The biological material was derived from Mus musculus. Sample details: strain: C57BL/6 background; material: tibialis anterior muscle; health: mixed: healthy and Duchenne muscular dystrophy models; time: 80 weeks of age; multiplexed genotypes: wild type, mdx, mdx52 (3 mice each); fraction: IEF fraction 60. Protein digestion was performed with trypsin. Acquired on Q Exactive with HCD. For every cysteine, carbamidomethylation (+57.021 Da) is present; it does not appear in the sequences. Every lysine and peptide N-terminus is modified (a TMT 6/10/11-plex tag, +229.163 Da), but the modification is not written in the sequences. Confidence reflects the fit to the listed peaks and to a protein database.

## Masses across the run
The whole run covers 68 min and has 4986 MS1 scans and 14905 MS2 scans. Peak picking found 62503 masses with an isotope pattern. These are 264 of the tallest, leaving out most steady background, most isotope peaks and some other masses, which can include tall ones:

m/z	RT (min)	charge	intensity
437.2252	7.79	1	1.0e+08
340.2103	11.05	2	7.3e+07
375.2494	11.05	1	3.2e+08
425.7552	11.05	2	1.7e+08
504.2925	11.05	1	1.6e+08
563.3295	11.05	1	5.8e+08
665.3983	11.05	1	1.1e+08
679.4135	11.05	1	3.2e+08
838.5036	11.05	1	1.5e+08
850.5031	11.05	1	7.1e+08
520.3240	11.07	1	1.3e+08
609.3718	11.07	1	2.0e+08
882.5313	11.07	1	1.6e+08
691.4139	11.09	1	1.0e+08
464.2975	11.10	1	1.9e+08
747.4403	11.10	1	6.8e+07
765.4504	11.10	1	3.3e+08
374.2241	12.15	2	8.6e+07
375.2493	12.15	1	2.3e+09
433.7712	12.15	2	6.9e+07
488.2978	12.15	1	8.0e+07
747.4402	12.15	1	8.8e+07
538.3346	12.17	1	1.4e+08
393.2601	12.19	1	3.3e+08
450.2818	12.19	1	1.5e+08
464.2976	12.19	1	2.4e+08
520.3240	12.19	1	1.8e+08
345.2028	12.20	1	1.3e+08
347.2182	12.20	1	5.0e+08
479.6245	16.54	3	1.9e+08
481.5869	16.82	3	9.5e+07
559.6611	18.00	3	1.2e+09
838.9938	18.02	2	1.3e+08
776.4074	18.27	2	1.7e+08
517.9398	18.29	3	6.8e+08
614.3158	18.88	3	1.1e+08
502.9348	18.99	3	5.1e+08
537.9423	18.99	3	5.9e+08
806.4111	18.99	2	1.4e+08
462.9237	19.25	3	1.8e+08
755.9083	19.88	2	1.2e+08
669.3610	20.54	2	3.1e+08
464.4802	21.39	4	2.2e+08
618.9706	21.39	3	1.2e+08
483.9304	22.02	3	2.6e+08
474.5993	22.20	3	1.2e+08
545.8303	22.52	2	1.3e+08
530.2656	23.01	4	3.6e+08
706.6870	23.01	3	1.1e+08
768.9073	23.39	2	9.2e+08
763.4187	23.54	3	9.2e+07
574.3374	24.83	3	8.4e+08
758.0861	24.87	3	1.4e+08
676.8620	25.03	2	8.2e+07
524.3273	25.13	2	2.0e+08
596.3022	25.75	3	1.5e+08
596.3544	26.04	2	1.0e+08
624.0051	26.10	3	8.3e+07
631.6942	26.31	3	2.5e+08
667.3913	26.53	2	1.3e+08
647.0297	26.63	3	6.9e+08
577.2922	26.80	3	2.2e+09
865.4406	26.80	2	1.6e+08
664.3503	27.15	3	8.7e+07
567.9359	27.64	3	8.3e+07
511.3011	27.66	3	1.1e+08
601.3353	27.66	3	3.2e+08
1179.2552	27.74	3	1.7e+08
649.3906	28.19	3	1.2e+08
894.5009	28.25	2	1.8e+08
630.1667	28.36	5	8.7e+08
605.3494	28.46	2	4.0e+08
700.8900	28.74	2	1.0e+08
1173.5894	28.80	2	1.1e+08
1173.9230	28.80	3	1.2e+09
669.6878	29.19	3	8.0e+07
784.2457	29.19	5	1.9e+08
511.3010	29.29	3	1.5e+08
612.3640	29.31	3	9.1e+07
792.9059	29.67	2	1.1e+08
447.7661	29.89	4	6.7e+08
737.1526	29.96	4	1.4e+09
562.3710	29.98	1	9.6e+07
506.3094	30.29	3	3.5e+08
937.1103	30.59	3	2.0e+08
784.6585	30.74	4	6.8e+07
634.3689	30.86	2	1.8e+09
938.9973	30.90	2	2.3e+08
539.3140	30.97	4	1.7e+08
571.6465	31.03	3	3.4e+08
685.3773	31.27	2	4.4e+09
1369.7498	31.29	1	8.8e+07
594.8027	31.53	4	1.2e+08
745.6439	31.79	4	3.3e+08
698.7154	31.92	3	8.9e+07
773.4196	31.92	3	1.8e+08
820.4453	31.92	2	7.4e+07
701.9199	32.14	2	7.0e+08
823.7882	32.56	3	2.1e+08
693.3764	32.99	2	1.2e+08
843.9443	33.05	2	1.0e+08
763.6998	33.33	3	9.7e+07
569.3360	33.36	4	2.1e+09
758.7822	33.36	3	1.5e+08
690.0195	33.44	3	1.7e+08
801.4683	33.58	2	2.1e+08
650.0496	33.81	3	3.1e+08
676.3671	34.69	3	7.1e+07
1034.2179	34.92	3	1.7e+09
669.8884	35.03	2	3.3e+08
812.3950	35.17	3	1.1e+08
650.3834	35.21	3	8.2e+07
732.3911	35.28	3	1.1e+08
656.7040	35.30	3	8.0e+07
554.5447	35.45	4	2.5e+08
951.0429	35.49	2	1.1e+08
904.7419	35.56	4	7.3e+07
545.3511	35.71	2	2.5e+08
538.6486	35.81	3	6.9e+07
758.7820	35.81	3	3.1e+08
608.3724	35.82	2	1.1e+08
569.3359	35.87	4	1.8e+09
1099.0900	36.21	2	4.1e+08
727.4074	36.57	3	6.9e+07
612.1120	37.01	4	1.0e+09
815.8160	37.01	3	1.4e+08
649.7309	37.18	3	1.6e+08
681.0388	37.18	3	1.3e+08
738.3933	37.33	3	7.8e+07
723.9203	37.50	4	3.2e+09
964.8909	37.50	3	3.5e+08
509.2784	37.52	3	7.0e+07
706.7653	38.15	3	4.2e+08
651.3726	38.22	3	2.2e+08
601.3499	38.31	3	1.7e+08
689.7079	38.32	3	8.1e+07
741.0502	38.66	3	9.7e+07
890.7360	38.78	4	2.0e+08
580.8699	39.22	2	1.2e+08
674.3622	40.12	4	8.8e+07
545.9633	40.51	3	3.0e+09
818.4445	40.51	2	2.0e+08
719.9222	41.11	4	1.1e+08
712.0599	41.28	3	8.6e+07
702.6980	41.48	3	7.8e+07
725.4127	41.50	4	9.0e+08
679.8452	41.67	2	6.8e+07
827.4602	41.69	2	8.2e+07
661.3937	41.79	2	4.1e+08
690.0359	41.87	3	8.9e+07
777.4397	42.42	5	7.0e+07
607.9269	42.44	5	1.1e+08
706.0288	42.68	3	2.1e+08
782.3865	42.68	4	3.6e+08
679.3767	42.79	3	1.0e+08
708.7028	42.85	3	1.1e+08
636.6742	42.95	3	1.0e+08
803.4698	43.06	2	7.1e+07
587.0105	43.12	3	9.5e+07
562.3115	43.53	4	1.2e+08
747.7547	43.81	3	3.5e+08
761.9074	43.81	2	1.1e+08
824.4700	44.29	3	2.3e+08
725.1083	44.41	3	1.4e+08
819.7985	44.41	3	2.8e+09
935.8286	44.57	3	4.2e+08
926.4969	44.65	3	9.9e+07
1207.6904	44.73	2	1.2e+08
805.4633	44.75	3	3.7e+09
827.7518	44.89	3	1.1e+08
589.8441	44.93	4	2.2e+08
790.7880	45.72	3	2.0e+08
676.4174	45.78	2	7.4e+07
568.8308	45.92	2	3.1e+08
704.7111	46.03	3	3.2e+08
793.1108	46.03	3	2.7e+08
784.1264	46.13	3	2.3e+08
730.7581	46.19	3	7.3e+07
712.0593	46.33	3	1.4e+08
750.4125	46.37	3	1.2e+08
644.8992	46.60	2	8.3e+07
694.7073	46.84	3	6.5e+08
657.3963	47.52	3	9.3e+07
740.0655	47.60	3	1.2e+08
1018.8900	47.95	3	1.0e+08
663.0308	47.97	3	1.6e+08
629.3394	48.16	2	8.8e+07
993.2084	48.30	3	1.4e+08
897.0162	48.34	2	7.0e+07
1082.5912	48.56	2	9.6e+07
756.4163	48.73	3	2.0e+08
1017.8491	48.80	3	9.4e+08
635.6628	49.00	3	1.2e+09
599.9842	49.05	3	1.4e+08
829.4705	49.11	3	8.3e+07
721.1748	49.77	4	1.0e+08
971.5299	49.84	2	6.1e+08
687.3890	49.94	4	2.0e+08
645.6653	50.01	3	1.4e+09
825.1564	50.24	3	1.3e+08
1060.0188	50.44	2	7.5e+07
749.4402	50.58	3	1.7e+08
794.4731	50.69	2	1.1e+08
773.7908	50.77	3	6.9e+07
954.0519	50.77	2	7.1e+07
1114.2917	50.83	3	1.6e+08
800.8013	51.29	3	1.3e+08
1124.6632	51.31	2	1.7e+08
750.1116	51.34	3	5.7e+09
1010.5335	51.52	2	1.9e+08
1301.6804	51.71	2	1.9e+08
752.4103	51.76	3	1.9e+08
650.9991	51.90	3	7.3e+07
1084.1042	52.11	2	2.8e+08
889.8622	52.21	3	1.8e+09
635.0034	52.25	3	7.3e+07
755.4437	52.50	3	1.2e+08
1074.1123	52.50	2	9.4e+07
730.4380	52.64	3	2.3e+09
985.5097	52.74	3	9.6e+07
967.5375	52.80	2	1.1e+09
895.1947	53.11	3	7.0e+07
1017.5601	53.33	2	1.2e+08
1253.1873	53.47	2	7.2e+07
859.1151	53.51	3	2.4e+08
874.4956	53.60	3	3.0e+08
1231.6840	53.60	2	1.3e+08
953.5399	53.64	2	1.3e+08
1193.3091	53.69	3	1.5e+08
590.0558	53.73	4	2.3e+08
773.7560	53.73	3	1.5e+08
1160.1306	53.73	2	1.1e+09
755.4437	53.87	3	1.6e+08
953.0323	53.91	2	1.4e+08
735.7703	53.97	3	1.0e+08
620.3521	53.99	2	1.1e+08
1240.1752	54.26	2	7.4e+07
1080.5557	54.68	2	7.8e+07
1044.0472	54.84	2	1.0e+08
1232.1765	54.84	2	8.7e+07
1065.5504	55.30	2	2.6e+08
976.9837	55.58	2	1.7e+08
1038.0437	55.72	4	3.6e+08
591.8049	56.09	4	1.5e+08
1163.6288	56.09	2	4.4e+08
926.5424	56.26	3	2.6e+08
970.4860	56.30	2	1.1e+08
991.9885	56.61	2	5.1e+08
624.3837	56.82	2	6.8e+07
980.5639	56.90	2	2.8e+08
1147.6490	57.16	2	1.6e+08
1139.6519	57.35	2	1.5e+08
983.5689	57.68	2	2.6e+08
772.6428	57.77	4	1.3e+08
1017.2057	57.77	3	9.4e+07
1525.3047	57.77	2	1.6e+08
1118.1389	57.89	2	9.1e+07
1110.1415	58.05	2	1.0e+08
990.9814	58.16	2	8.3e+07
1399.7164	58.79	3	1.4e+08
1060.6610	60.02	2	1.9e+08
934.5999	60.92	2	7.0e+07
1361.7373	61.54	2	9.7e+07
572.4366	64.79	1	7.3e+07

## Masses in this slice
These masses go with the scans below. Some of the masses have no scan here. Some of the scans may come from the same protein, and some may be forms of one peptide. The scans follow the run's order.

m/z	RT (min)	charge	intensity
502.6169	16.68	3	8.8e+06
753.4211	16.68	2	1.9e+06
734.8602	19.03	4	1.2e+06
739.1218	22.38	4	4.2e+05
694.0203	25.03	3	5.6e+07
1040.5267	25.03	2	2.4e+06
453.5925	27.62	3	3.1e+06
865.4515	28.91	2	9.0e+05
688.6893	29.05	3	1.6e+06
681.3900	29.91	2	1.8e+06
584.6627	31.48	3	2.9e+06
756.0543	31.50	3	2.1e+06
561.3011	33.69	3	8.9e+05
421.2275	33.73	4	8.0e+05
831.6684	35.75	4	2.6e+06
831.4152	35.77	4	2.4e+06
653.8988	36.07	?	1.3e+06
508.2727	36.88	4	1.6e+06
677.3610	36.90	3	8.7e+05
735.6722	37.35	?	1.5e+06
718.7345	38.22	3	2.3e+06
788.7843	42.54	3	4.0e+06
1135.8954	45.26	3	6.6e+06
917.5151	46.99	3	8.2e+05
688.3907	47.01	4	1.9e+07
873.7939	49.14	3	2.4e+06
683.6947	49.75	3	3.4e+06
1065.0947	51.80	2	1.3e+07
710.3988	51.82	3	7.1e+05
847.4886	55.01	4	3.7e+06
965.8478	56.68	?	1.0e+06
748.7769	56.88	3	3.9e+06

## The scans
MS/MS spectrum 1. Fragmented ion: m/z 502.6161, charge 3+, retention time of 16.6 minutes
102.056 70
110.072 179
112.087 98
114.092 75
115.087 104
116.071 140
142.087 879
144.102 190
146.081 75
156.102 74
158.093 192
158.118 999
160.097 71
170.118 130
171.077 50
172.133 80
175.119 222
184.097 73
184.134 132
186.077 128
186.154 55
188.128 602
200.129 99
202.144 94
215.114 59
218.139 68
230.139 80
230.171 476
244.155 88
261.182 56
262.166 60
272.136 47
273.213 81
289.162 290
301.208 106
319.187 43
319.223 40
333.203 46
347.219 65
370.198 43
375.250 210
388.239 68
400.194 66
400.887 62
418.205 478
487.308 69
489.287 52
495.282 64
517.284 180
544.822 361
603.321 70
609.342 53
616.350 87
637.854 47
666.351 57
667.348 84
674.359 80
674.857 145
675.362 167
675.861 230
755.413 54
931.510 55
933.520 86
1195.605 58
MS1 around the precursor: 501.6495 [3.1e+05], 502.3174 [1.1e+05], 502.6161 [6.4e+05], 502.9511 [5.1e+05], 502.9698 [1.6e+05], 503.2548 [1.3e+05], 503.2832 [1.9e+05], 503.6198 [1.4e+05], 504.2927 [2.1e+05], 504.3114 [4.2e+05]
Best candidate: ASEVKDEGGR [99%]
Source protein: AMP deaminase 1 (Ampd1, Q3V1D3)
Assignments: 102.056 -> E immonium; 112.087 -> R-NH3 immonium; 158.093 -> y1-NH3; 175.119 -> y1; 215.114 -> y2-NH3; 230.171 -> cleaved tag; 272.136 -> y3-NH3; 273.213 -> a1; 289.162 -> y3; 301.208 -> b1; 388.239 -> b2; 400.194 -> y4-H2O; 418.205 -> y4; 487.308 -> b5++; 489.287 -> a3; 495.282 -> y7++; 517.284 -> b3; 544.822 -> b6++; 603.321 -> y9++; 609.342 -> b7++; 616.350 -> b4; 637.854 -> b8++

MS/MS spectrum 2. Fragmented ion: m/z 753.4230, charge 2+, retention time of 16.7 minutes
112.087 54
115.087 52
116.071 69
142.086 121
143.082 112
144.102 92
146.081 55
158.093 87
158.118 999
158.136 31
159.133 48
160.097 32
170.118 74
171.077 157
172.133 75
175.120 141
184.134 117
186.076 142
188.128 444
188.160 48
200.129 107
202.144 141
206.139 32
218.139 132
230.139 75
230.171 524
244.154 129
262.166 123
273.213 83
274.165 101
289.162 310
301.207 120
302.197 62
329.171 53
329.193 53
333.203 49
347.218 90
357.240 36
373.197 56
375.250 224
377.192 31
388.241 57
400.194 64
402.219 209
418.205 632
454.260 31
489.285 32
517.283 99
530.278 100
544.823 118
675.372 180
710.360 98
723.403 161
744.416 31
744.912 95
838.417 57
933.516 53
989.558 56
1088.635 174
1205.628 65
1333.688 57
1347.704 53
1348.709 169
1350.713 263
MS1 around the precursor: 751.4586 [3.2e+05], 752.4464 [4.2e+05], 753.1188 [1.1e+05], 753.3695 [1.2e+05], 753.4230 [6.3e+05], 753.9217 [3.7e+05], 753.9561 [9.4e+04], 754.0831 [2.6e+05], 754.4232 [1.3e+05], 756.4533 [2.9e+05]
The same neutral mass as scan 1, at another charge and at about the same time. Shared peaks include scan 1's b1, b2, b3, b6++, y1, y3 and y4.
Best candidate: ASEVKDEGGR [99%]
Source protein: AMP deaminase 1 (Ampd1, Q3V1D3)
Assignments: 112.087 -> R-NH3 immonium; 158.093 -> y1-NH3; 175.120 -> y1; 230.171 -> cleaved tag; 273.213 -> a1; 289.162 -> y3; 301.207 -> b1; 388.241 -> b2; 400.194 -> y4-H2O; 418.205 -> y4; 489.285 -> a3; 517.283 -> b3; 544.823 -> b6++; 744.416 -> precursor-H2O++; 744.912 -> precursor-NH3++; 989.558 -> y7; 1088.635 -> b6; 1205.628 -> y9

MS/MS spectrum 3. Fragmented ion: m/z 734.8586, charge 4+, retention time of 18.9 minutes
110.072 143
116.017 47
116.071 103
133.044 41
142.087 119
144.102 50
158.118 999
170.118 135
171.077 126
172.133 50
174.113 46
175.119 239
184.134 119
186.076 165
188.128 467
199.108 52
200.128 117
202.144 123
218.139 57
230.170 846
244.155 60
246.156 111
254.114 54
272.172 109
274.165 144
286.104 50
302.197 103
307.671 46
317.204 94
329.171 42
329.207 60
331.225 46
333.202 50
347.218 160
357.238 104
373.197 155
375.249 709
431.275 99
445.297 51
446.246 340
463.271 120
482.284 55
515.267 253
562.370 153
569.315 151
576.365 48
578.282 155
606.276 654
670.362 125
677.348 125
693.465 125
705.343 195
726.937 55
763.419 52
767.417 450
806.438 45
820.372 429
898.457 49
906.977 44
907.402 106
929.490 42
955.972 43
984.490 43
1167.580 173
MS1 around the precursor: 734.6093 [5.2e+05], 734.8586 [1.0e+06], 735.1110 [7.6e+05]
Best candidate: SECVDSTDNSSKPSSEPTSHVAR with an M+1 precursor [95%]
Source protein: Microtubule-associated serine/threonine-protein kinase 4 (Mast4, Q811L6)
Assignments: 110.072 -> H immonium; 133.044 -> C(cam) immonium; 175.119 -> y1; 230.170 -> cleaved tag; 246.156 -> y2; 317.204 -> b1; 446.246 -> b2; 482.284 -> y4; 569.315 -> y5; 578.282 -> a3; 606.276 -> b3; 670.362 -> y6; 677.348 -> a4; 705.343 -> b4; 767.417 -> y7; 806.438 -> y13++; 820.372 -> b5; 898.457 -> y15-NH3++; 906.977 -> y15++; 907.402 -> b6; 955.972 -> y16-NH3++; 1167.580 -> y11

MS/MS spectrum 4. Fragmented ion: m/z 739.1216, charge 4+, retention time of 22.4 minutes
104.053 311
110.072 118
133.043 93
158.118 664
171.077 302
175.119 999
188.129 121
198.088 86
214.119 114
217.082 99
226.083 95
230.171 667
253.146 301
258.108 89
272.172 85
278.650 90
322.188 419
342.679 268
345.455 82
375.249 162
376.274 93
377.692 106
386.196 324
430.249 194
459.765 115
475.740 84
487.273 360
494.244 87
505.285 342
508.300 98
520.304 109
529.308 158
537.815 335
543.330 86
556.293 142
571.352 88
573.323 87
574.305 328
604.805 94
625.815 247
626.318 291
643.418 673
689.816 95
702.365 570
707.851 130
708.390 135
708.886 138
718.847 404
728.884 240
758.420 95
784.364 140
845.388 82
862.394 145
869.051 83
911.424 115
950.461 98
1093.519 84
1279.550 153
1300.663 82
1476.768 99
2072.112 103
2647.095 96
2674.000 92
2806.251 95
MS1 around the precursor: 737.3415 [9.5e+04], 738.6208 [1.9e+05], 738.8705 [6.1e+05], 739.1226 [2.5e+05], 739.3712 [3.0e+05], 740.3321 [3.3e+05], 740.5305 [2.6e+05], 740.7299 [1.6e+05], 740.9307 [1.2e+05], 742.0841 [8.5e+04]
Best candidate: AEGSQCSSENVVPSTDKPN(deam)SSRR with an M+2 precursor [90%]
Source protein: Alpha-protein kinase 3 (Alpk3, Q924C5)
Assignments: 133.043 -> C(cam) immonium; 175.119 -> y1; 230.171 -> cleaved tag; 253.146 -> y4++; 430.249 -> b2; 487.273 -> b3; 505.285 -> y4; 529.308 -> y7-NH3++; 537.815 -> y7++; 556.293 -> b4-H2O; 574.305 -> b4; 702.365 -> b5; 728.884 -> y11-H2O++; 862.394 -> b6; 1279.550 -> b10

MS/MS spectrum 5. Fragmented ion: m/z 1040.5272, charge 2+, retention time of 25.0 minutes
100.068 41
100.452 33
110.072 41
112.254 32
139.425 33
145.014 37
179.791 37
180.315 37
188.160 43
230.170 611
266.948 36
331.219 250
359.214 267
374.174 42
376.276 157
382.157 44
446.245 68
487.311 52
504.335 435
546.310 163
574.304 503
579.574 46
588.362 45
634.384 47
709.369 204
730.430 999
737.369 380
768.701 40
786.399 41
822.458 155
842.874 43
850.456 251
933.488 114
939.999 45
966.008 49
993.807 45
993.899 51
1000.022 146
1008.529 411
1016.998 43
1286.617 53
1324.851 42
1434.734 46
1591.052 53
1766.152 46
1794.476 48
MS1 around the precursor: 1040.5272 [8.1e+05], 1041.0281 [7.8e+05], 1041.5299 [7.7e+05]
Best candidate: ESQYLM(ox)ESHPEQK [99%]
Source protein: Spectrin beta chain, erythrocytic (Sptb, P15508)
Assignments: 110.072 -> H immonium; 230.170 -> cleaved tag; 331.219 -> a1; 359.214 -> b1; 376.276 -> y1; 446.245 -> b2; 487.311 -> y2-NH3; 504.335 -> y2; 546.310 -> a3; 574.304 -> b3; 709.369 -> a4; 730.430 -> y4; 737.369 -> b4; 822.458 -> a5; 850.456 -> b5; 933.488 -> b6-CH4SO; 1008.529 -> precursor-CH4SO++; 1286.617 -> b9-CH4SO

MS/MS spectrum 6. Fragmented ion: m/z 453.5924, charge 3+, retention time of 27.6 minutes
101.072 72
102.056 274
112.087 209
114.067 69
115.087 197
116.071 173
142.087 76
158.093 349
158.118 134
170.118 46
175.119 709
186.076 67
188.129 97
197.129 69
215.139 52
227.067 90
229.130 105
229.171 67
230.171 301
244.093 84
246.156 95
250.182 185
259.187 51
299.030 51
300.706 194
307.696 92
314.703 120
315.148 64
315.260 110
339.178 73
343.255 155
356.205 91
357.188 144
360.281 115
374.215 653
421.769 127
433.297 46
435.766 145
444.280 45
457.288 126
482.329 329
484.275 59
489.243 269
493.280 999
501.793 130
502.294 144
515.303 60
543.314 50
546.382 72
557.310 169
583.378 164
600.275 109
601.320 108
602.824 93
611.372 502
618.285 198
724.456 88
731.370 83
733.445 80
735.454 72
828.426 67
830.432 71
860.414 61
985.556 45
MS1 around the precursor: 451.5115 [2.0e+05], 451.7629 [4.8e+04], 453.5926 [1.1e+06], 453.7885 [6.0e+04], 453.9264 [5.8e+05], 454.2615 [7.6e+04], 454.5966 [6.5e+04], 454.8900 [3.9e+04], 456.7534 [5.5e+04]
Best candidate: LRELEDQAR [99%]
Source protein: KN motif and ankyrin repeat domain-containing protein 3 (Kank3, Q9Z1P7)
Assignments: 101.072 -> Q immonium; 102.056 -> E immonium; 112.087 -> R-NH3 immonium; 158.093 -> y1-NH3; 175.119 -> y1; 229.130 -> y2-NH3; 230.171 -> cleaved tag; 244.093 -> internal DQ; 246.156 -> y2; 250.182 -> b2++; 314.703 -> b3++; 315.260 -> a1; 343.255 -> b1; 356.205 -> y3-H2O; 357.188 -> y3-NH3; 374.215 -> y3; 435.766 -> b5++; 482.329 -> b2-NH3; 484.275 -> b6-H2O++; 489.243 -> y4; 493.280 -> b6++; 557.310 -> b7++; 600.275 -> y5-H2O; 611.372 -> b3-NH3; 618.285 -> y5; 724.456 -> b4-NH3; 731.370 -> y6; 860.414 -> y7; 985.556 -> b6

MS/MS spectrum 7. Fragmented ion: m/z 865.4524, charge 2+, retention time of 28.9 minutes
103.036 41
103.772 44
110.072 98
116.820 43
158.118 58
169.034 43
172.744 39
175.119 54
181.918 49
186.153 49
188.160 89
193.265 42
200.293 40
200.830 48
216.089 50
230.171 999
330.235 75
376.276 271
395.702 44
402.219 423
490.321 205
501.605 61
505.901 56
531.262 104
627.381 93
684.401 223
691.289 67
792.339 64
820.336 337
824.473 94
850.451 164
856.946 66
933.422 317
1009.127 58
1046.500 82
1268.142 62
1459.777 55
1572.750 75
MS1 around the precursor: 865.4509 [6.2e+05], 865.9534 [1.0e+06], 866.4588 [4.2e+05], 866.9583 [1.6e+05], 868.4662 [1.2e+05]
Best candidate: GDECELLGHNK [99%]
Source protein: Elongation factor Tu, mitochondrial (Tufm, Q8BFR5)
Assignments: 110.072 -> H immonium; 230.171 -> cleaved tag; 376.276 -> y1; 402.219 -> b2; 490.321 -> y2; 531.262 -> b3; 627.381 -> y3; 684.401 -> y4; 691.289 -> b4; 792.339 -> a5; 820.336 -> b5; 856.946 -> precursor-NH3++; 933.422 -> b6; 1046.500 -> b7

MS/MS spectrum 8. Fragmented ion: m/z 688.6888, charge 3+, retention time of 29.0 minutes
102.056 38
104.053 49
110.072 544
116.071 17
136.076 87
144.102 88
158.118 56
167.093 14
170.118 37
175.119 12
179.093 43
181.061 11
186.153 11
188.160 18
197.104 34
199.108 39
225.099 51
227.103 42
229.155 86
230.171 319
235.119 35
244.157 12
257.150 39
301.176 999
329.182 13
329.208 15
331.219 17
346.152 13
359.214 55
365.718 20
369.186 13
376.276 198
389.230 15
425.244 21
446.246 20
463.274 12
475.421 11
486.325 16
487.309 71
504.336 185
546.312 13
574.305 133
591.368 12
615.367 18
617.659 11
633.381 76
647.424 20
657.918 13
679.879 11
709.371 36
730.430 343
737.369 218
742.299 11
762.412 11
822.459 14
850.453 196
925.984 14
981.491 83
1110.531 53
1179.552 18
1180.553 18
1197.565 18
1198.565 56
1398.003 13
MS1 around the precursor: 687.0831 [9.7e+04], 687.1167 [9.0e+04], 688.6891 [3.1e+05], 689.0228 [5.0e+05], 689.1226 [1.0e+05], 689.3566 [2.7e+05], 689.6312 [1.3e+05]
Relative to scan 5, this peptide measures about 16.00 Da lighter. Shared peaks include that scan's b1, b2, b3, b4, b5, y1, y2 and y4.
Best candidate: ESQYLMESHPEQK [99%]
Source protein: Spectrin beta chain, erythrocytic (Sptb, P15508)
Assignments: 102.056 -> E immonium; 104.053 -> M immonium; 110.072 -> H immonium; 136.076 -> Y immonium; 197.104 -> internal SH-CO; 199.108 -> internal PE-CO; 225.099 -> internal SH; 227.103 -> internal PE; 230.171 -> cleaved tag; 235.119 -> internal HP; 244.157 -> y2-NH3++; 331.219 -> a1; 359.214 -> b1; 365.718 -> y4++; 376.276 -> y1; 425.244 -> y5-H2O++; 446.246 -> b2; 486.325 -> y2-H2O; 487.309 -> y2-NH3; 504.336 -> y2; 546.312 -> a3; 574.305 -> b3; 615.367 -> y3-H2O; 633.381 -> y3; 709.371 -> a4; 730.430 -> y4; 737.369 -> b4; 822.459 -> a5; 850.453 -> b5; 981.491 -> b6; 1110.531 -> b7; 1179.552 -> b8-H2O; 1180.553 -> b8-H2O iso1; 1197.565 -> b8

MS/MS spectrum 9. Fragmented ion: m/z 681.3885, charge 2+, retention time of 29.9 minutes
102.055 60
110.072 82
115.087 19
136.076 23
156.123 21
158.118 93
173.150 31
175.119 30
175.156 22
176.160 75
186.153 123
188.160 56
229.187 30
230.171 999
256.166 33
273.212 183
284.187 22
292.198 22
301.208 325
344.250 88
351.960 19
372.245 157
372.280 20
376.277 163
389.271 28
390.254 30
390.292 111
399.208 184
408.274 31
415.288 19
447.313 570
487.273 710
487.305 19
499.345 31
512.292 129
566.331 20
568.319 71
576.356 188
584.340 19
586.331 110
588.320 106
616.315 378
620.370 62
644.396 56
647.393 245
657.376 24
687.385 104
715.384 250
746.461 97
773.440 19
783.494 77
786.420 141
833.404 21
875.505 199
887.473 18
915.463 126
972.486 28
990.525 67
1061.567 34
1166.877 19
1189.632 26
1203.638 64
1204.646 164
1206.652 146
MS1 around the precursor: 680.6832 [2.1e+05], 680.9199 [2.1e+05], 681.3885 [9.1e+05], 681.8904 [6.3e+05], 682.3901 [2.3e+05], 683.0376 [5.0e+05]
Best candidate: unidentified

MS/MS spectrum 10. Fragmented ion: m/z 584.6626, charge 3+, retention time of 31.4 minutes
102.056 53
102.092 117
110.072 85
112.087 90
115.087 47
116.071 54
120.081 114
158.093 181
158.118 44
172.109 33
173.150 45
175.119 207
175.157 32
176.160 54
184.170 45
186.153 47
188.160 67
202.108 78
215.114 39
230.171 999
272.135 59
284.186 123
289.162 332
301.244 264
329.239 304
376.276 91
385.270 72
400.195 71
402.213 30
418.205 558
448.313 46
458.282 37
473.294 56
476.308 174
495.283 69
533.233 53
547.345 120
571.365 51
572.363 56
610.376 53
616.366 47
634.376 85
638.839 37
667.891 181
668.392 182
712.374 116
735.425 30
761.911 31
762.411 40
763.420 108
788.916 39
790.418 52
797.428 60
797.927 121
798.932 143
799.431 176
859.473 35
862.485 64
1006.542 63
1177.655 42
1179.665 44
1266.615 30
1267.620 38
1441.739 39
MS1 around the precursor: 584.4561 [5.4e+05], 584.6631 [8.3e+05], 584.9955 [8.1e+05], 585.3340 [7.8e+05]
Against scan 2, the neutral mass is about 246.13 Da heavier. The peaks in common include scan 2's y1, y3 and y4. Shifted by that mass, divided by the ion's charge: that scan's b1 to 547.345 (b3 here), b2 to 634.376 (b4 here), b3 to 763.420 (b5 here), b6++ to 667.891 (b8++ here).
Best candidate: VFASEVKDEGGR [99%]
Source protein: AMP deaminase 1 (Ampd1, Q3V1D3)
Assignments: 102.056 -> E immonium; 112.087 -> R-NH3 immonium; 120.081 -> F immonium; 158.093 -> y1-NH3; 175.119 -> y1; 215.114 -> y2-NH3; 230.171 -> cleaved tag; 272.135 -> y3-NH3; 289.162 -> y3; 301.244 -> a1; 329.239 -> b1; 400.195 -> y4-H2O; 418.205 -> y4; 448.313 -> a2; 473.294 -> internal KD; 476.308 -> b2; 495.283 -> y7++; 533.233 -> y5; 547.345 -> b3; 572.363 -> internal VKD; 610.376 -> b7++; 616.366 -> b4-H2O; 634.376 -> b4; 638.839 -> y10++; 667.891 -> b8++; 668.392 -> b8++ iso1; 712.374 -> y11++; 735.425 -> a5; 763.420 -> b5; 862.485 -> b6

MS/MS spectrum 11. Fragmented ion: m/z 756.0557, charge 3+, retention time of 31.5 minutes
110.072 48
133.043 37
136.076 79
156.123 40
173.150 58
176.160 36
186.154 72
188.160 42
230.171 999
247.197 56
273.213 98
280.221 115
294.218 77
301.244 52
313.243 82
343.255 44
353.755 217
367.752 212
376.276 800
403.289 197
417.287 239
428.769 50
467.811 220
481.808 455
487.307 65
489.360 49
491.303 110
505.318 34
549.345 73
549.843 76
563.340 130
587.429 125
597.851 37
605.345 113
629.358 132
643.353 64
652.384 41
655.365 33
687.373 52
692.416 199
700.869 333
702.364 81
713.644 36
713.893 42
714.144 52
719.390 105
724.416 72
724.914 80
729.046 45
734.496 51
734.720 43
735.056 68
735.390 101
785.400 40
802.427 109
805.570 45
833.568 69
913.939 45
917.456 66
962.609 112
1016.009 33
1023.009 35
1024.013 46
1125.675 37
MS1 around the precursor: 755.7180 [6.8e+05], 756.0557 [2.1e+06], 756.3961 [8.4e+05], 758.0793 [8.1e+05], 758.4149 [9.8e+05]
Best candidate: KFVEYCDM(ox)NNDK [99%]
Source protein: SPARC-related modular calcium-binding protein 2 (Smoc2, Q8CD91)
Assignments: 133.043 -> C(cam) immonium; 136.076 -> Y immonium; 230.171 -> cleaved tag; 294.218 -> b1++; 367.752 -> b2++; 376.276 -> y1; 417.287 -> b3++; 481.808 -> b4++; 491.303 -> y2; 563.340 -> b5++; 587.429 -> b1; 605.345 -> y3; 643.353 -> b6++; 700.869 -> b7++; 702.364 -> y4-NH3; 719.390 -> y4; 734.496 -> b2; 734.720 -> precursor-CH4SO+++; 735.056 -> precursor-CH4SO+++ iso1; 735.390 -> precursor-CH4SO+++ iso2; 802.427 -> y5-CH4SO; 805.570 -> a3; 833.568 -> b3; 917.456 -> y6-CH4SO; 962.609 -> b4; 1125.675 -> b5

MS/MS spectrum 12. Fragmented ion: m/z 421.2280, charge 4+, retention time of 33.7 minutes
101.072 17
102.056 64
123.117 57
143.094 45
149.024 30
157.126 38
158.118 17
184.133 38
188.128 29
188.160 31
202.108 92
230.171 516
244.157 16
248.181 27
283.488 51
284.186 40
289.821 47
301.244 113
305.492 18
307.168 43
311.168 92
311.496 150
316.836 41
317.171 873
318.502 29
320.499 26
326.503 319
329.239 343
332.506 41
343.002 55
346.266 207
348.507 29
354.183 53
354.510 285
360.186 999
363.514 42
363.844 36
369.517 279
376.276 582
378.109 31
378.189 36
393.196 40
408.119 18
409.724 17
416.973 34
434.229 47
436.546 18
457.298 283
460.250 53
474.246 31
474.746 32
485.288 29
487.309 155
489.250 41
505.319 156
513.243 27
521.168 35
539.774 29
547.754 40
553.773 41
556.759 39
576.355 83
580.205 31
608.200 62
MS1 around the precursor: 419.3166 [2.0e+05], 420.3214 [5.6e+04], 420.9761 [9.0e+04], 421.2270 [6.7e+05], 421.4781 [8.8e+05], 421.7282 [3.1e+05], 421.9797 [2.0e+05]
Best candidate: VQLSGPQEAEK + a calcium ion in place of two protons (+37.947 Da) (site open) [90%]
Source protein: COP9 signalosome complex subunit 3 (Cops3, O88543)
Assignments: 101.072 -> Q immonium; 102.056 -> E immonium; 230.171 -> cleaved tag; 244.157 -> y2-H2O++; 301.244 -> a1; 329.239 -> b1; 376.276 -> y1; 416.973 -> precursor-NH3++++; 457.298 -> b2; 487.309 -> y2-H2O; 505.319 -> y2; 513.243 -> y7++; 547.754 -> y8-H2O++; 556.759 -> y8++; 576.355 -> y3

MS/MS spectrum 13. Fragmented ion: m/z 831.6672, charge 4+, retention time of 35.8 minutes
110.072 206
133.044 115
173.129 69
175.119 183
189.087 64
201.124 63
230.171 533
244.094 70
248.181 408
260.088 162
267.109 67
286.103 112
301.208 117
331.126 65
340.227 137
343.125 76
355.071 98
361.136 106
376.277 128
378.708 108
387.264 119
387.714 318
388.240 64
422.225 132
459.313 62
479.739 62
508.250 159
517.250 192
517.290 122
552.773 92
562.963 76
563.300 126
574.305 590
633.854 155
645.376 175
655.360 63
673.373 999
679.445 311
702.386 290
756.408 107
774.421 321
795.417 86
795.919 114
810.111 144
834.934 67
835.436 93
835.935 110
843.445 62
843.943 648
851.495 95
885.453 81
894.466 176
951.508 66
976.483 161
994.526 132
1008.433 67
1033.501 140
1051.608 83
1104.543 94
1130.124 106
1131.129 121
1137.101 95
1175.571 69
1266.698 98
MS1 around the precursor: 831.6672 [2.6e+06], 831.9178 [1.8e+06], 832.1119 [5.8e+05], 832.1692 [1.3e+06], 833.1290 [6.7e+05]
Best candidate: ASEGVTSDGAACSLTPGEHSQSLGDFKR with an M+1 precursor [99%]
Source protein: Microtubule-associated serine/threonine-protein kinase 4 (Mast4, Q811L6)
Assignments: 110.072 -> H immonium; 133.044 -> C(cam) immonium; 173.129 -> internal VT-CO; 175.119 -> y1; 189.087 -> internal TS; 201.124 -> internal VT; 230.171 -> cleaved tag; 244.094 -> internal DGA; 260.088 -> internal SDG; 267.109 -> internal EH; 301.208 -> b1; 331.126 -> internal SDGA; 340.227 -> y3++; 361.136 -> internal TSDG; 388.240 -> b2; 562.963 -> y13+++; 563.300 -> y13+++ iso1; 574.305 -> b4; 633.854 -> y9++; 645.376 -> a5; 655.360 -> b5-H2O; 673.373 -> b5; 679.445 -> y3; 702.386 -> y10++; 756.408 -> b6-H2O; 774.421 -> b6; 795.417 -> y12++; 795.919 -> y12++ iso1; 834.934 -> y13-H2O++; 835.436 -> y13-NH3++; 835.935 -> y13-NH3++ iso1; 843.445 -> b7-H2O; 843.943 -> y13++; 851.495 -> y5; 894.466 -> y14++; 976.483 -> b8; 994.526 -> y16++; 1033.501 -> b9; 1051.608 -> y7; 1104.543 -> b10; 1175.571 -> b11; 1266.698 -> y9

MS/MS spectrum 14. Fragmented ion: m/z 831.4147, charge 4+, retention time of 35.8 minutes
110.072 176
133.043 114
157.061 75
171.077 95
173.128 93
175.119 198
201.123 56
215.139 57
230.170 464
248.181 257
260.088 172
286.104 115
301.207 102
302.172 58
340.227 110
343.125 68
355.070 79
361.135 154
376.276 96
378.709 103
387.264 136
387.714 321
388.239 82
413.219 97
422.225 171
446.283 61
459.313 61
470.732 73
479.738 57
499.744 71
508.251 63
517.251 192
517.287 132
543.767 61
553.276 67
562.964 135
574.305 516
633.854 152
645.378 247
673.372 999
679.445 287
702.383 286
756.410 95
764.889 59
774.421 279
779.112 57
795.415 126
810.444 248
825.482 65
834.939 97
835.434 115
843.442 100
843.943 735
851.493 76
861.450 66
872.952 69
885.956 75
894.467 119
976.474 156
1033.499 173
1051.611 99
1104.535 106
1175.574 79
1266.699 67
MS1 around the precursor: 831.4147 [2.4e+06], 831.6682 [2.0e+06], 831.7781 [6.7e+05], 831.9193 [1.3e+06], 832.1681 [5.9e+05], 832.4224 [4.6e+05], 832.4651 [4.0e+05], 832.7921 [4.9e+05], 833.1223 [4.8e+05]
Best candidate: ASEGVTSDGAACSLTPGEHSQSLGDFKR [99%]
Source protein: Microtubule-associated serine/threonine-protein kinase 4 (Mast4, Q811L6)
Assignments: 110.072 -> H immonium; 133.043 -> C(cam) immonium; 173.128 -> internal VT-CO; 175.119 -> y1; 201.123 -> internal VT; 215.139 -> internal LT; 230.170 -> cleaved tag; 260.088 -> internal SDG; 301.207 -> b1; 302.172 -> internal SLT; 340.227 -> y3++; 361.135 -> internal TSDG; 388.239 -> b2; 517.287 -> b3; 562.964 -> y13+++; 574.305 -> b4; 633.854 -> y9++; 645.378 -> a5; 673.372 -> b5; 679.445 -> y3; 702.383 -> y10++; 756.410 -> b6-H2O; 774.421 -> b6; 795.415 -> y12++; 834.939 -> y13-H2O++; 835.434 -> y13-NH3++; 843.442 -> b7-H2O; 843.943 -> y13++; 851.493 -> y5; 861.450 -> b7; 885.956 -> y14-NH3++; 894.467 -> y14++; 976.474 -> b8; 1033.499 -> b9; 1051.611 -> y7; 1104.535 -> b10; 1175.574 -> b11; 1266.699 -> y9

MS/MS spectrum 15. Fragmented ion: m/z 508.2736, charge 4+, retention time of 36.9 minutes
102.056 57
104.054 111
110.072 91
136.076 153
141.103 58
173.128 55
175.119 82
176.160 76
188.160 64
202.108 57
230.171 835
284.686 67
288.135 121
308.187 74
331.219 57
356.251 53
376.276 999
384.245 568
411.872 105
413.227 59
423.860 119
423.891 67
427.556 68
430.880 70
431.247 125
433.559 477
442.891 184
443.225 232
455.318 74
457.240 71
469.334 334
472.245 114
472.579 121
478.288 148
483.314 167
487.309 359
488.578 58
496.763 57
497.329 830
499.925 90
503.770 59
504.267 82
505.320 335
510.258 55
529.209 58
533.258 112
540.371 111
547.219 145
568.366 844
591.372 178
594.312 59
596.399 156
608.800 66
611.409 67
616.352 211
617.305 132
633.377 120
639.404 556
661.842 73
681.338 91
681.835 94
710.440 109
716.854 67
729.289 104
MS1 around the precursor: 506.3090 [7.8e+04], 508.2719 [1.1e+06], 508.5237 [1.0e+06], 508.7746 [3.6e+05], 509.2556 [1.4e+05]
Best candidate: PGLAAASPAPPEAQEK and a calcium ion in place of two protons (+37.947 Da), position not fixed by the fragments [90%]
Source protein: Cytochrome c oxidase copper chaperone (Cox17, P56394)
Assignments: 102.056 -> E immonium; 230.171 -> cleaved tag; 308.187 -> y3-H2O++; 356.251 -> a2; 376.276 -> y1; 384.245 -> b2; 469.334 -> a3; 487.309 -> y2-H2O; 497.329 -> b3; 503.770 -> precursor-H2O++++; 505.320 -> y2; 533.258 -> y7++; 540.371 -> a4; 568.366 -> b4; 611.409 -> a5; 616.352 -> y3-NH3; 617.305 -> y9++; 633.377 -> y3; 639.404 -> b5; 710.440 -> b6

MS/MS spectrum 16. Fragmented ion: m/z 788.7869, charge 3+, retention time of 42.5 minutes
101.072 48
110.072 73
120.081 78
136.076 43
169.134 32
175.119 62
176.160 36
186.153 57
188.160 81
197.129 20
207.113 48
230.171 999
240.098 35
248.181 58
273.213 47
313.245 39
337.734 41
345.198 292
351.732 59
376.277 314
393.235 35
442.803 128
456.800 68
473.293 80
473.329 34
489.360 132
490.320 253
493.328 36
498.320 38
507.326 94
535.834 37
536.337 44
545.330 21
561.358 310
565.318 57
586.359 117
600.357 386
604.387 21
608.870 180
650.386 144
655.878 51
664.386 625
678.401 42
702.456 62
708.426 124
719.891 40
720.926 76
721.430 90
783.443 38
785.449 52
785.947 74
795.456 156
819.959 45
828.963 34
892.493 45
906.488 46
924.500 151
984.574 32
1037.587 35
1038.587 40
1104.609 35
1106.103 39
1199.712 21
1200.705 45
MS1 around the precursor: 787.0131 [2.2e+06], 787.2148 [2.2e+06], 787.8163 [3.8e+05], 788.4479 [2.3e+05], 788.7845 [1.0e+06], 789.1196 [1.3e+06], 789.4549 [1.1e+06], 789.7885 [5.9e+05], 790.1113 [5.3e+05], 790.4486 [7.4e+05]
Best candidate: DKPITGEQIESFANK [99%]
Source protein: THO complex subunit 1 (Thoc1, Q8R3N6)
Assignments: 101.072 -> Q immonium; 120.081 -> F immonium; 230.171 -> cleaved tag; 345.198 -> b1; 351.732 -> b2++; 376.277 -> y1; 456.800 -> b4++; 473.293 -> y2-NH3; 490.320 -> y2; 498.320 -> b5-H2O++; 507.326 -> b5++; 535.834 -> b6++; 536.337 -> b6++ iso1; 561.358 -> y3; 600.357 -> b7++; 655.878 -> b8-NH3++; 664.386 -> b8++; 702.456 -> b2; 708.426 -> y4; 720.926 -> b9++; 721.430 -> b9++ iso1; 785.449 -> b10++; 785.947 -> b10++ iso1; 795.456 -> y5; 819.959 -> b11-H2O++; 828.963 -> b11++; 906.488 -> y6-H2O; 924.500 -> y6; 1037.587 -> y7; 1038.587 -> y7 iso1; 1199.712 -> b7

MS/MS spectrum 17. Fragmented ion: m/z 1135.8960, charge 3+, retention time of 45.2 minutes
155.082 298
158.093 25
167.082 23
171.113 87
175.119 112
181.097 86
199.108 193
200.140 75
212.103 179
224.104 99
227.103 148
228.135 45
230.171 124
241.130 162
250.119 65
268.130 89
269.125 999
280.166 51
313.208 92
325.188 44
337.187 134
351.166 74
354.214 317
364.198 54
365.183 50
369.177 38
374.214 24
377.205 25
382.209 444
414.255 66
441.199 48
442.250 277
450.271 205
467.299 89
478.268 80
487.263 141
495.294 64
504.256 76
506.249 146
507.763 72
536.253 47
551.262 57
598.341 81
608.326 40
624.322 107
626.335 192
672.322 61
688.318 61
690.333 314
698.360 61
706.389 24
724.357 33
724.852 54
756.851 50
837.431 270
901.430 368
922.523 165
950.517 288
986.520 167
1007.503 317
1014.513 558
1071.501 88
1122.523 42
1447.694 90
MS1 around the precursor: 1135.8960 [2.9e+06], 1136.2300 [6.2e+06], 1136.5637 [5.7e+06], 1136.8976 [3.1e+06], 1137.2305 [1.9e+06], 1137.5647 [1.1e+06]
Best candidate: M(ox)EPSPNIPGNILPTSTPEVDGPTQHSM(ox)AAR [90%]
Source protein: Transforming, acidic coiled-coil containing protein 2 (Tacc2, E9Q8T1)
Assignments: 158.093 -> y1-NH3; 175.119 -> y1; 224.104 -> y4-NH3++; 230.171 -> cleaved tag; 269.125 -> internal PGN; 325.188 -> internal PNI; 369.177 -> internal VDGP; 377.205 -> b1; 382.209 -> internal NIPG; 441.199 -> internal PEVD; 442.250 -> b2-CH4SO; 487.263 -> y5-CH4SO; 495.294 -> internal PGNIL; 504.256 -> y10-CH4SO++; 506.249 -> b2; 536.253 -> y10++; 551.262 -> y5; 624.322 -> y6-CH4SO; 626.335 -> b4-CH4SO; 672.322 -> b4-H2O; 688.318 -> y6; 690.333 -> b4; 837.431 -> b6-CH4SO; 901.430 -> b6; 950.517 -> b7-CH4SO; 986.520 -> a7; 1007.503 -> y10-CH4SO; 1014.513 -> b7; 1071.501 -> y10; 1122.523 -> y11-CH4SO; 1447.694 -> y14-CH4SO

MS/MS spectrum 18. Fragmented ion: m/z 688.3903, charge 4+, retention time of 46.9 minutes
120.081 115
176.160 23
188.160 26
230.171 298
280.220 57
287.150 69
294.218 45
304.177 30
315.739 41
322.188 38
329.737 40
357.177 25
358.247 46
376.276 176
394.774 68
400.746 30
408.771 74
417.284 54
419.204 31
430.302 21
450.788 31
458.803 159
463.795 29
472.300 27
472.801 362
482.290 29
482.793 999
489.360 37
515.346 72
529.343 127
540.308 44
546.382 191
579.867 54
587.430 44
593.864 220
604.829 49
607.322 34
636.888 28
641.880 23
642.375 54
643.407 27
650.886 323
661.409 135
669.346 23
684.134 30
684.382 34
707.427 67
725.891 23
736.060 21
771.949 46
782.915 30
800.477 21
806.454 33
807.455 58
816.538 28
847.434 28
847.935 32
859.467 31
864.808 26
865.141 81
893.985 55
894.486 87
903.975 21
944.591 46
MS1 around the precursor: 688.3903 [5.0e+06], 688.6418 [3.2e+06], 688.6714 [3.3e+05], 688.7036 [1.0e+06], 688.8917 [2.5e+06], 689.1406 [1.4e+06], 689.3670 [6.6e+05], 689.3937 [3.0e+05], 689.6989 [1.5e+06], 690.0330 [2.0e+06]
Best candidate: KAGTQIENIEEDFRDGLK [99%]
Source protein: Alpha-actinin-1 (Actn1, Q7TPR4)
Assignments: 120.081 -> F immonium; 230.171 -> cleaved tag; 294.218 -> b1++; 304.177 -> internal FR; 329.737 -> b2++; 357.177 -> internal IEN; 358.247 -> b3++; 376.276 -> y1; 400.746 -> y5-NH3++; 408.771 -> b4++; 419.204 -> internal DFR; 463.795 -> b5-H2O++; 472.801 -> b5++; 482.793 -> y6++; 489.360 -> y2; 529.343 -> b6++; 540.308 -> y7++; 546.382 -> y3; 587.430 -> b1; 593.864 -> b7++; 604.829 -> y8++; 641.880 -> b8-H2O++; 642.375 -> b8-NH3++; 650.886 -> b8++; 661.409 -> y4; 669.346 -> y9++; 684.134 -> precursor-NH3++++; 684.382 -> precursor-NH3++++ iso1; 707.427 -> b9++; 725.891 -> y10++; 771.949 -> b10++; 782.915 -> y11++; 800.477 -> y5-NH3; 816.538 -> b4; 847.434 -> y12++; 847.935 -> y12++ iso1; 893.985 -> b12++; 894.486 -> b12++ iso1; 903.975 -> y13++; 944.591 -> b5

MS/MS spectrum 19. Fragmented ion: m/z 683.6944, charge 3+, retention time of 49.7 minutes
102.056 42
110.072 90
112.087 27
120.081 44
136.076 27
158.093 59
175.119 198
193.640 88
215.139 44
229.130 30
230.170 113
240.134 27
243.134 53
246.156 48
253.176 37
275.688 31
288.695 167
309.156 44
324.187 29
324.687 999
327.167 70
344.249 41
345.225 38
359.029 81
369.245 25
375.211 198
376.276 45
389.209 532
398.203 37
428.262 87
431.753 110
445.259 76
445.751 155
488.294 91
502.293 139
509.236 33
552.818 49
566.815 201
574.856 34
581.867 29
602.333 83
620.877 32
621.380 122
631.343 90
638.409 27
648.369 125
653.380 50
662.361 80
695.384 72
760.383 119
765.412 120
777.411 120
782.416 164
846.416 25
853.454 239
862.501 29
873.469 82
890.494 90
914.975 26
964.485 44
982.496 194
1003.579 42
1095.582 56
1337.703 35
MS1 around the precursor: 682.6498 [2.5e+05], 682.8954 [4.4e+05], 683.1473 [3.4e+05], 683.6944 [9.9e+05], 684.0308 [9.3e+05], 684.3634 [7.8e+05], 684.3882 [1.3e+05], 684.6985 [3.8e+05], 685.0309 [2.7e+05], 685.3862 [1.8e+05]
Best candidate: RFDEILEASD(-h2o)GIM(ox)VAR [90%]
Source protein: Pyruvate kinase PKM (Pkm, P52480)
Assignments: 102.056 -> E immonium; 112.087 -> R-NH3 immonium; 120.081 -> F immonium; 158.093 -> y1-NH3; 175.119 -> y1; 193.640 -> b1++; 215.139 -> internal EI-CO; 229.130 -> y2-NH3; 230.170 -> cleaved tag; 243.134 -> internal EI; 246.156 -> y2; 324.687 -> b3++; 345.225 -> y3; 389.209 -> b4++; 428.262 -> y4-CH4SO; 445.751 -> b5++; 502.293 -> b6++; 566.815 -> b7++; 602.333 -> b8++; 631.343 -> b3-NH3; 648.369 -> b3; 662.361 -> y6; 695.384 -> y7-CH4SO; 760.383 -> b4-NH3; 777.411 -> b4; 782.416 -> y8-CH4SO; 846.416 -> y8; 853.454 -> y9-CH4SO; 862.501 -> a5; 873.469 -> b5-NH3; 890.494 -> b5; 982.496 -> y10-CH4SO; 1003.579 -> b6; 1095.582 -> y11-CH4SO; 1337.703 -> y13-CH4SO

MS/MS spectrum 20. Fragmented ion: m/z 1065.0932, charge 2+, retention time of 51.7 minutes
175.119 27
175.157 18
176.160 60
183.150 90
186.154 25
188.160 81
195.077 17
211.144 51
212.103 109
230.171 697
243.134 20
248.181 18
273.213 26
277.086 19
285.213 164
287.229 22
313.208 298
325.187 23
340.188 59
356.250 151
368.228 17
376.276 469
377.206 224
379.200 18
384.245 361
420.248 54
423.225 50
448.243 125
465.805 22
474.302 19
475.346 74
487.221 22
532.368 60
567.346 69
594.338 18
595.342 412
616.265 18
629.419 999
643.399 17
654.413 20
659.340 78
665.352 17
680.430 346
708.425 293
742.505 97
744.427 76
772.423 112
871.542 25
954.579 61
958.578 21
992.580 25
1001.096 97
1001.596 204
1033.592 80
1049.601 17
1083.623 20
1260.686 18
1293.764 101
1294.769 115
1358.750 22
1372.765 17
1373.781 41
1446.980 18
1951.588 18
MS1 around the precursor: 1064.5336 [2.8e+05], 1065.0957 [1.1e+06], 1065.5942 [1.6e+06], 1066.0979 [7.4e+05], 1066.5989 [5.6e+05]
Best candidate: M(ox)APNIPLEM(ox)ELPGVK [99%]
Source protein: PDZ and LIM domain protein 3 (Pdlim3, A0A1B0GSX6)
Assignments: 230.171 -> cleaved tag; 325.187 -> internal PNI; 340.188 -> internal PLE; 376.276 -> y1; 377.206 -> b1; 384.245 -> b2-CH4SO; 420.248 -> a2; 448.243 -> b2; 475.346 -> y2; 487.221 -> internal PLEM(ox); 532.368 -> y3; 595.342 -> b4-CH4SO; 616.265 -> internal PLEM(ox)E; 629.419 -> y4; 659.340 -> b4; 708.425 -> b5-CH4SO; 742.505 -> y5; 744.427 -> a5; 772.423 -> b5; 871.542 -> y6; 954.579 -> y7-CH4SO; 1083.623 -> y8-CH4SO; 1293.764 -> y10-CH4SO; 1294.769 -> y10-CH4SO iso1

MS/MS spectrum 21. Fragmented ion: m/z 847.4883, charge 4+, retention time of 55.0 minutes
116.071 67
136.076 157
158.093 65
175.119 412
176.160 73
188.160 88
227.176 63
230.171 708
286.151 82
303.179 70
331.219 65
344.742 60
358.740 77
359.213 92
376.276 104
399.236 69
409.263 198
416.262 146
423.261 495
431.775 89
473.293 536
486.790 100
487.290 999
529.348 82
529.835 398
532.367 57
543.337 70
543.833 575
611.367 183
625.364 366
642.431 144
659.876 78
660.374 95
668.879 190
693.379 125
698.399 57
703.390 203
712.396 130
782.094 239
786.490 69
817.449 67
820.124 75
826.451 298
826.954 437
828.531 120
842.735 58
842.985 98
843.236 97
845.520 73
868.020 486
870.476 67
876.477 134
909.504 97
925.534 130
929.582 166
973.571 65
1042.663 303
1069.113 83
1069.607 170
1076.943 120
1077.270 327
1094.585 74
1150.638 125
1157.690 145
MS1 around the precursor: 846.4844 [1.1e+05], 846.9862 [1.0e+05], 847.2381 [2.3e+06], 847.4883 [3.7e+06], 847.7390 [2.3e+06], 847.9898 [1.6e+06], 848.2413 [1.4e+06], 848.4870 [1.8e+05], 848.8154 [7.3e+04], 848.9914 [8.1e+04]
Best candidate: EKEQIYSSLDYGKDLTSVLILQR with an M+1 precursor [99%]
Source protein: Spectrin beta chain, erythrocytic (Sptb, P15508)
Assignments: 136.076 -> Y immonium; 158.093 -> y1-NH3; 175.119 -> y1; 227.176 -> internal LI; 230.171 -> cleaved tag; 286.151 -> y2-NH3; 303.179 -> y2; 331.219 -> a1; 358.740 -> b2++; 359.213 -> b1; 399.236 -> y3-NH3; 416.262 -> y3; 423.261 -> b3++; 473.293 -> internal KD; 487.290 -> b4++; 529.348 -> y4; 543.833 -> b5++; 625.364 -> b6++; 642.431 -> y5; 659.876 -> b7-H2O++; 660.374 -> b7-H2O++ iso1; 668.879 -> b7++; 693.379 -> internal DYGK; 703.390 -> b8-H2O++; 712.396 -> b8++; 782.094 -> b14+++; 786.490 -> y12++; 817.449 -> b10-H2O++; 826.451 -> b10++; 826.954 -> b10++ iso1; 828.531 -> y7; 842.735 -> precursor-H2O++++; 842.985 -> precursor-NH3++++; 843.236 -> precursor-NH3++++ iso1; 845.520 -> b3; 868.020 -> y13++; 925.534 -> y14++; 929.582 -> y8; 973.571 -> b4; 1042.663 -> y9; 1069.113 -> y17++; 1069.607 -> y17++ iso1; 1150.638 -> y18++; 1157.690 -> y10

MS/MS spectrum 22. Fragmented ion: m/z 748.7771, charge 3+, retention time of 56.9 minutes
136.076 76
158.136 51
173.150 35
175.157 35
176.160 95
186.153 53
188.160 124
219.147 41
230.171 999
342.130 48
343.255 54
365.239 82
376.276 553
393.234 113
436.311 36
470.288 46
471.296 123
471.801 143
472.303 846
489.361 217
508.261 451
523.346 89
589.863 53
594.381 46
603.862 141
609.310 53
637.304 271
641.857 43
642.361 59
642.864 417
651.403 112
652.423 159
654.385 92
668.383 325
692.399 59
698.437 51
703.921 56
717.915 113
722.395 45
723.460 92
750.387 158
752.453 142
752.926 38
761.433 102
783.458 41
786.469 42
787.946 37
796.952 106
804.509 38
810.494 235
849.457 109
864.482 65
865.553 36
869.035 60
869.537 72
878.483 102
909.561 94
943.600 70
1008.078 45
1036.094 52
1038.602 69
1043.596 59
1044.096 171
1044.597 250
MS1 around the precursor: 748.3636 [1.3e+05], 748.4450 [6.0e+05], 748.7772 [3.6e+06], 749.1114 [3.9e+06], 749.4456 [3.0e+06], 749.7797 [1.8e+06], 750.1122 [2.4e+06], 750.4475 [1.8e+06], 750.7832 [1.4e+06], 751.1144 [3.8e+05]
Best candidate: YDEIVKEVSAYIK [99%]
Source protein: Elongation factor 1-alpha 2 (Eef1a2, P62631)
Assignments: 136.076 -> Y immonium; 230.171 -> cleaved tag; 365.239 -> a1; 376.276 -> y1; 393.234 -> b1; 489.361 -> y2; 508.261 -> b2; 603.862 -> b6++; 609.310 -> a3; 637.304 -> b3; 652.423 -> y3; 668.383 -> b7++; 698.437 -> y8++; 717.915 -> b8++; 722.395 -> a4; 723.460 -> y4; 750.387 -> b4; 752.926 -> b9-NH3++; 761.433 -> b9++; 787.946 -> b10-H2O++; 796.952 -> b10++; 804.509 -> y10++; 810.494 -> y5; 849.457 -> b5; 869.035 -> y11++; 869.537 -> y11++ iso1; 878.483 -> b11++; 909.561 -> y6; 1038.602 -> y7

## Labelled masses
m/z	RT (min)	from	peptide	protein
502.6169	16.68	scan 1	ASEVKDEGGR	Ampd1
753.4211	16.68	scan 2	ASEVKDEGGR	Ampd1
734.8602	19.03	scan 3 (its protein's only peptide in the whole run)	SECVDSTDNSSKPSSEPTSHVAR with an M+1 precursor	Mast4 (rests on one peptide)
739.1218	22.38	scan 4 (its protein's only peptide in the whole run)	AEGSQCSSENVVPSTDKPN(deam)SSRR with an M+2 precursor	Alpk3 (rests on one peptide)
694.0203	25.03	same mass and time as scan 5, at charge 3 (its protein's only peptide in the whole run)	ESQYLM(ox)ESHPEQK	Sptb (rests on one peptide)
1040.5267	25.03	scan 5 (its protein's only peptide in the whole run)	ESQYLM(ox)ESHPEQK	Sptb (rests on one peptide)
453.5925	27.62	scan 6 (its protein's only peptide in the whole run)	LRELEDQAR	Kank3 (rests on one peptide)
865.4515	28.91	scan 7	GDECELLGHNK	Tufm
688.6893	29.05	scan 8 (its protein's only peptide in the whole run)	ESQYLMESHPEQK	Sptb (rests on one peptide)
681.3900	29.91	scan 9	not assigned	-
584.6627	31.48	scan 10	VFASEVKDEGGR	Ampd1
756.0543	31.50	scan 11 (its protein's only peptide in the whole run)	KFVEYCDM(ox)NNDK	Smoc2 (rests on one peptide)
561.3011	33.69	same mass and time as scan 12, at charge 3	VQLSGPQEAEK + a calcium ion in place of two protons (+37.947 Da) (site open)	Cops3
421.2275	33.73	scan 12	VQLSGPQEAEK + a calcium ion in place of two protons (+37.947 Da) (site open)	Cops3
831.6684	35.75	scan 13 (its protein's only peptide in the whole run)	ASEGVTSDGAACSLTPGEHSQSLGDFKR with an M+1 precursor	Mast4 (rests on one peptide)
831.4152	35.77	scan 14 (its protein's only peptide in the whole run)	ASEGVTSDGAACSLTPGEHSQSLGDFKR	Mast4 (rests on one peptide)
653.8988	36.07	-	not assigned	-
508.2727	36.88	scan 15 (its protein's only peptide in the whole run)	PGLAAASPAPPEAQEK + a calcium ion in place of two protons (+37.947 Da) (site open)	Cox17 (rests on one peptide)
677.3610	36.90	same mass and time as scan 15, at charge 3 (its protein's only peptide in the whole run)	PGLAAASPAPPEAQEK + a calcium ion in place of two protons (+37.947 Da) (site open)	Cox17 (rests on one peptide)
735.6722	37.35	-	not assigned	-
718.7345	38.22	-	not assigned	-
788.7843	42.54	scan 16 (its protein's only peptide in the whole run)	DKPITGEQIESFANK	Thoc1 (rests on one peptide)
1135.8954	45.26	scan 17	M(ox)EPSPNIPGNILPTSTPEVDGPTQHSM(ox)AAR	Tacc2
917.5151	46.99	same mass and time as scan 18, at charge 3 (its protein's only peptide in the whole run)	KAGTQIENIEEDFRDGLK	Actn1 (rests on one peptide)
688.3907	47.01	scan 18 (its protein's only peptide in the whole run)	KAGTQIENIEEDFRDGLK	Actn1 (rests on one peptide)
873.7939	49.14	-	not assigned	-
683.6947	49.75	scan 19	RFDEILEASD(-h2o)GIM(ox)VAR	Pkm
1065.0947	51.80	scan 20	M(ox)APNIPLEM(ox)ELPGVK	Pdlim3
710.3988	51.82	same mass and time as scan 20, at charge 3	M(ox)APNIPLEM(ox)ELPGVK	Pdlim3
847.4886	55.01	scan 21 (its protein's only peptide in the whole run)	EKEQIYSSLDYGKDLTSVLILQR with an M+1 precursor	Sptb (rests on one peptide)
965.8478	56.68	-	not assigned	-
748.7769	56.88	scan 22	YDEIVKEVSAYIK	Eef1a2

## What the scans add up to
- Scans 1, 2 and 10: 2 peptides of AMP deaminase 1 (Ampd1, Q3V1D3). These scans cover residues 24-35 of its 745 residues.
- Scans 3, 13 and 14: 2 peptides of Microtubule-associated serine/threonine-protein kinase 4 (Mast4, Q811L6). These scans cover residues 1044-1066 and 1608-1635 of its 2618 residues.
- Scans 5, 8 and 21: 2 peptides of Spectrin beta chain, erythrocytic (Sptb, P15508). These scans cover residues 647-669 and 1009-1021 of its 2128 residues.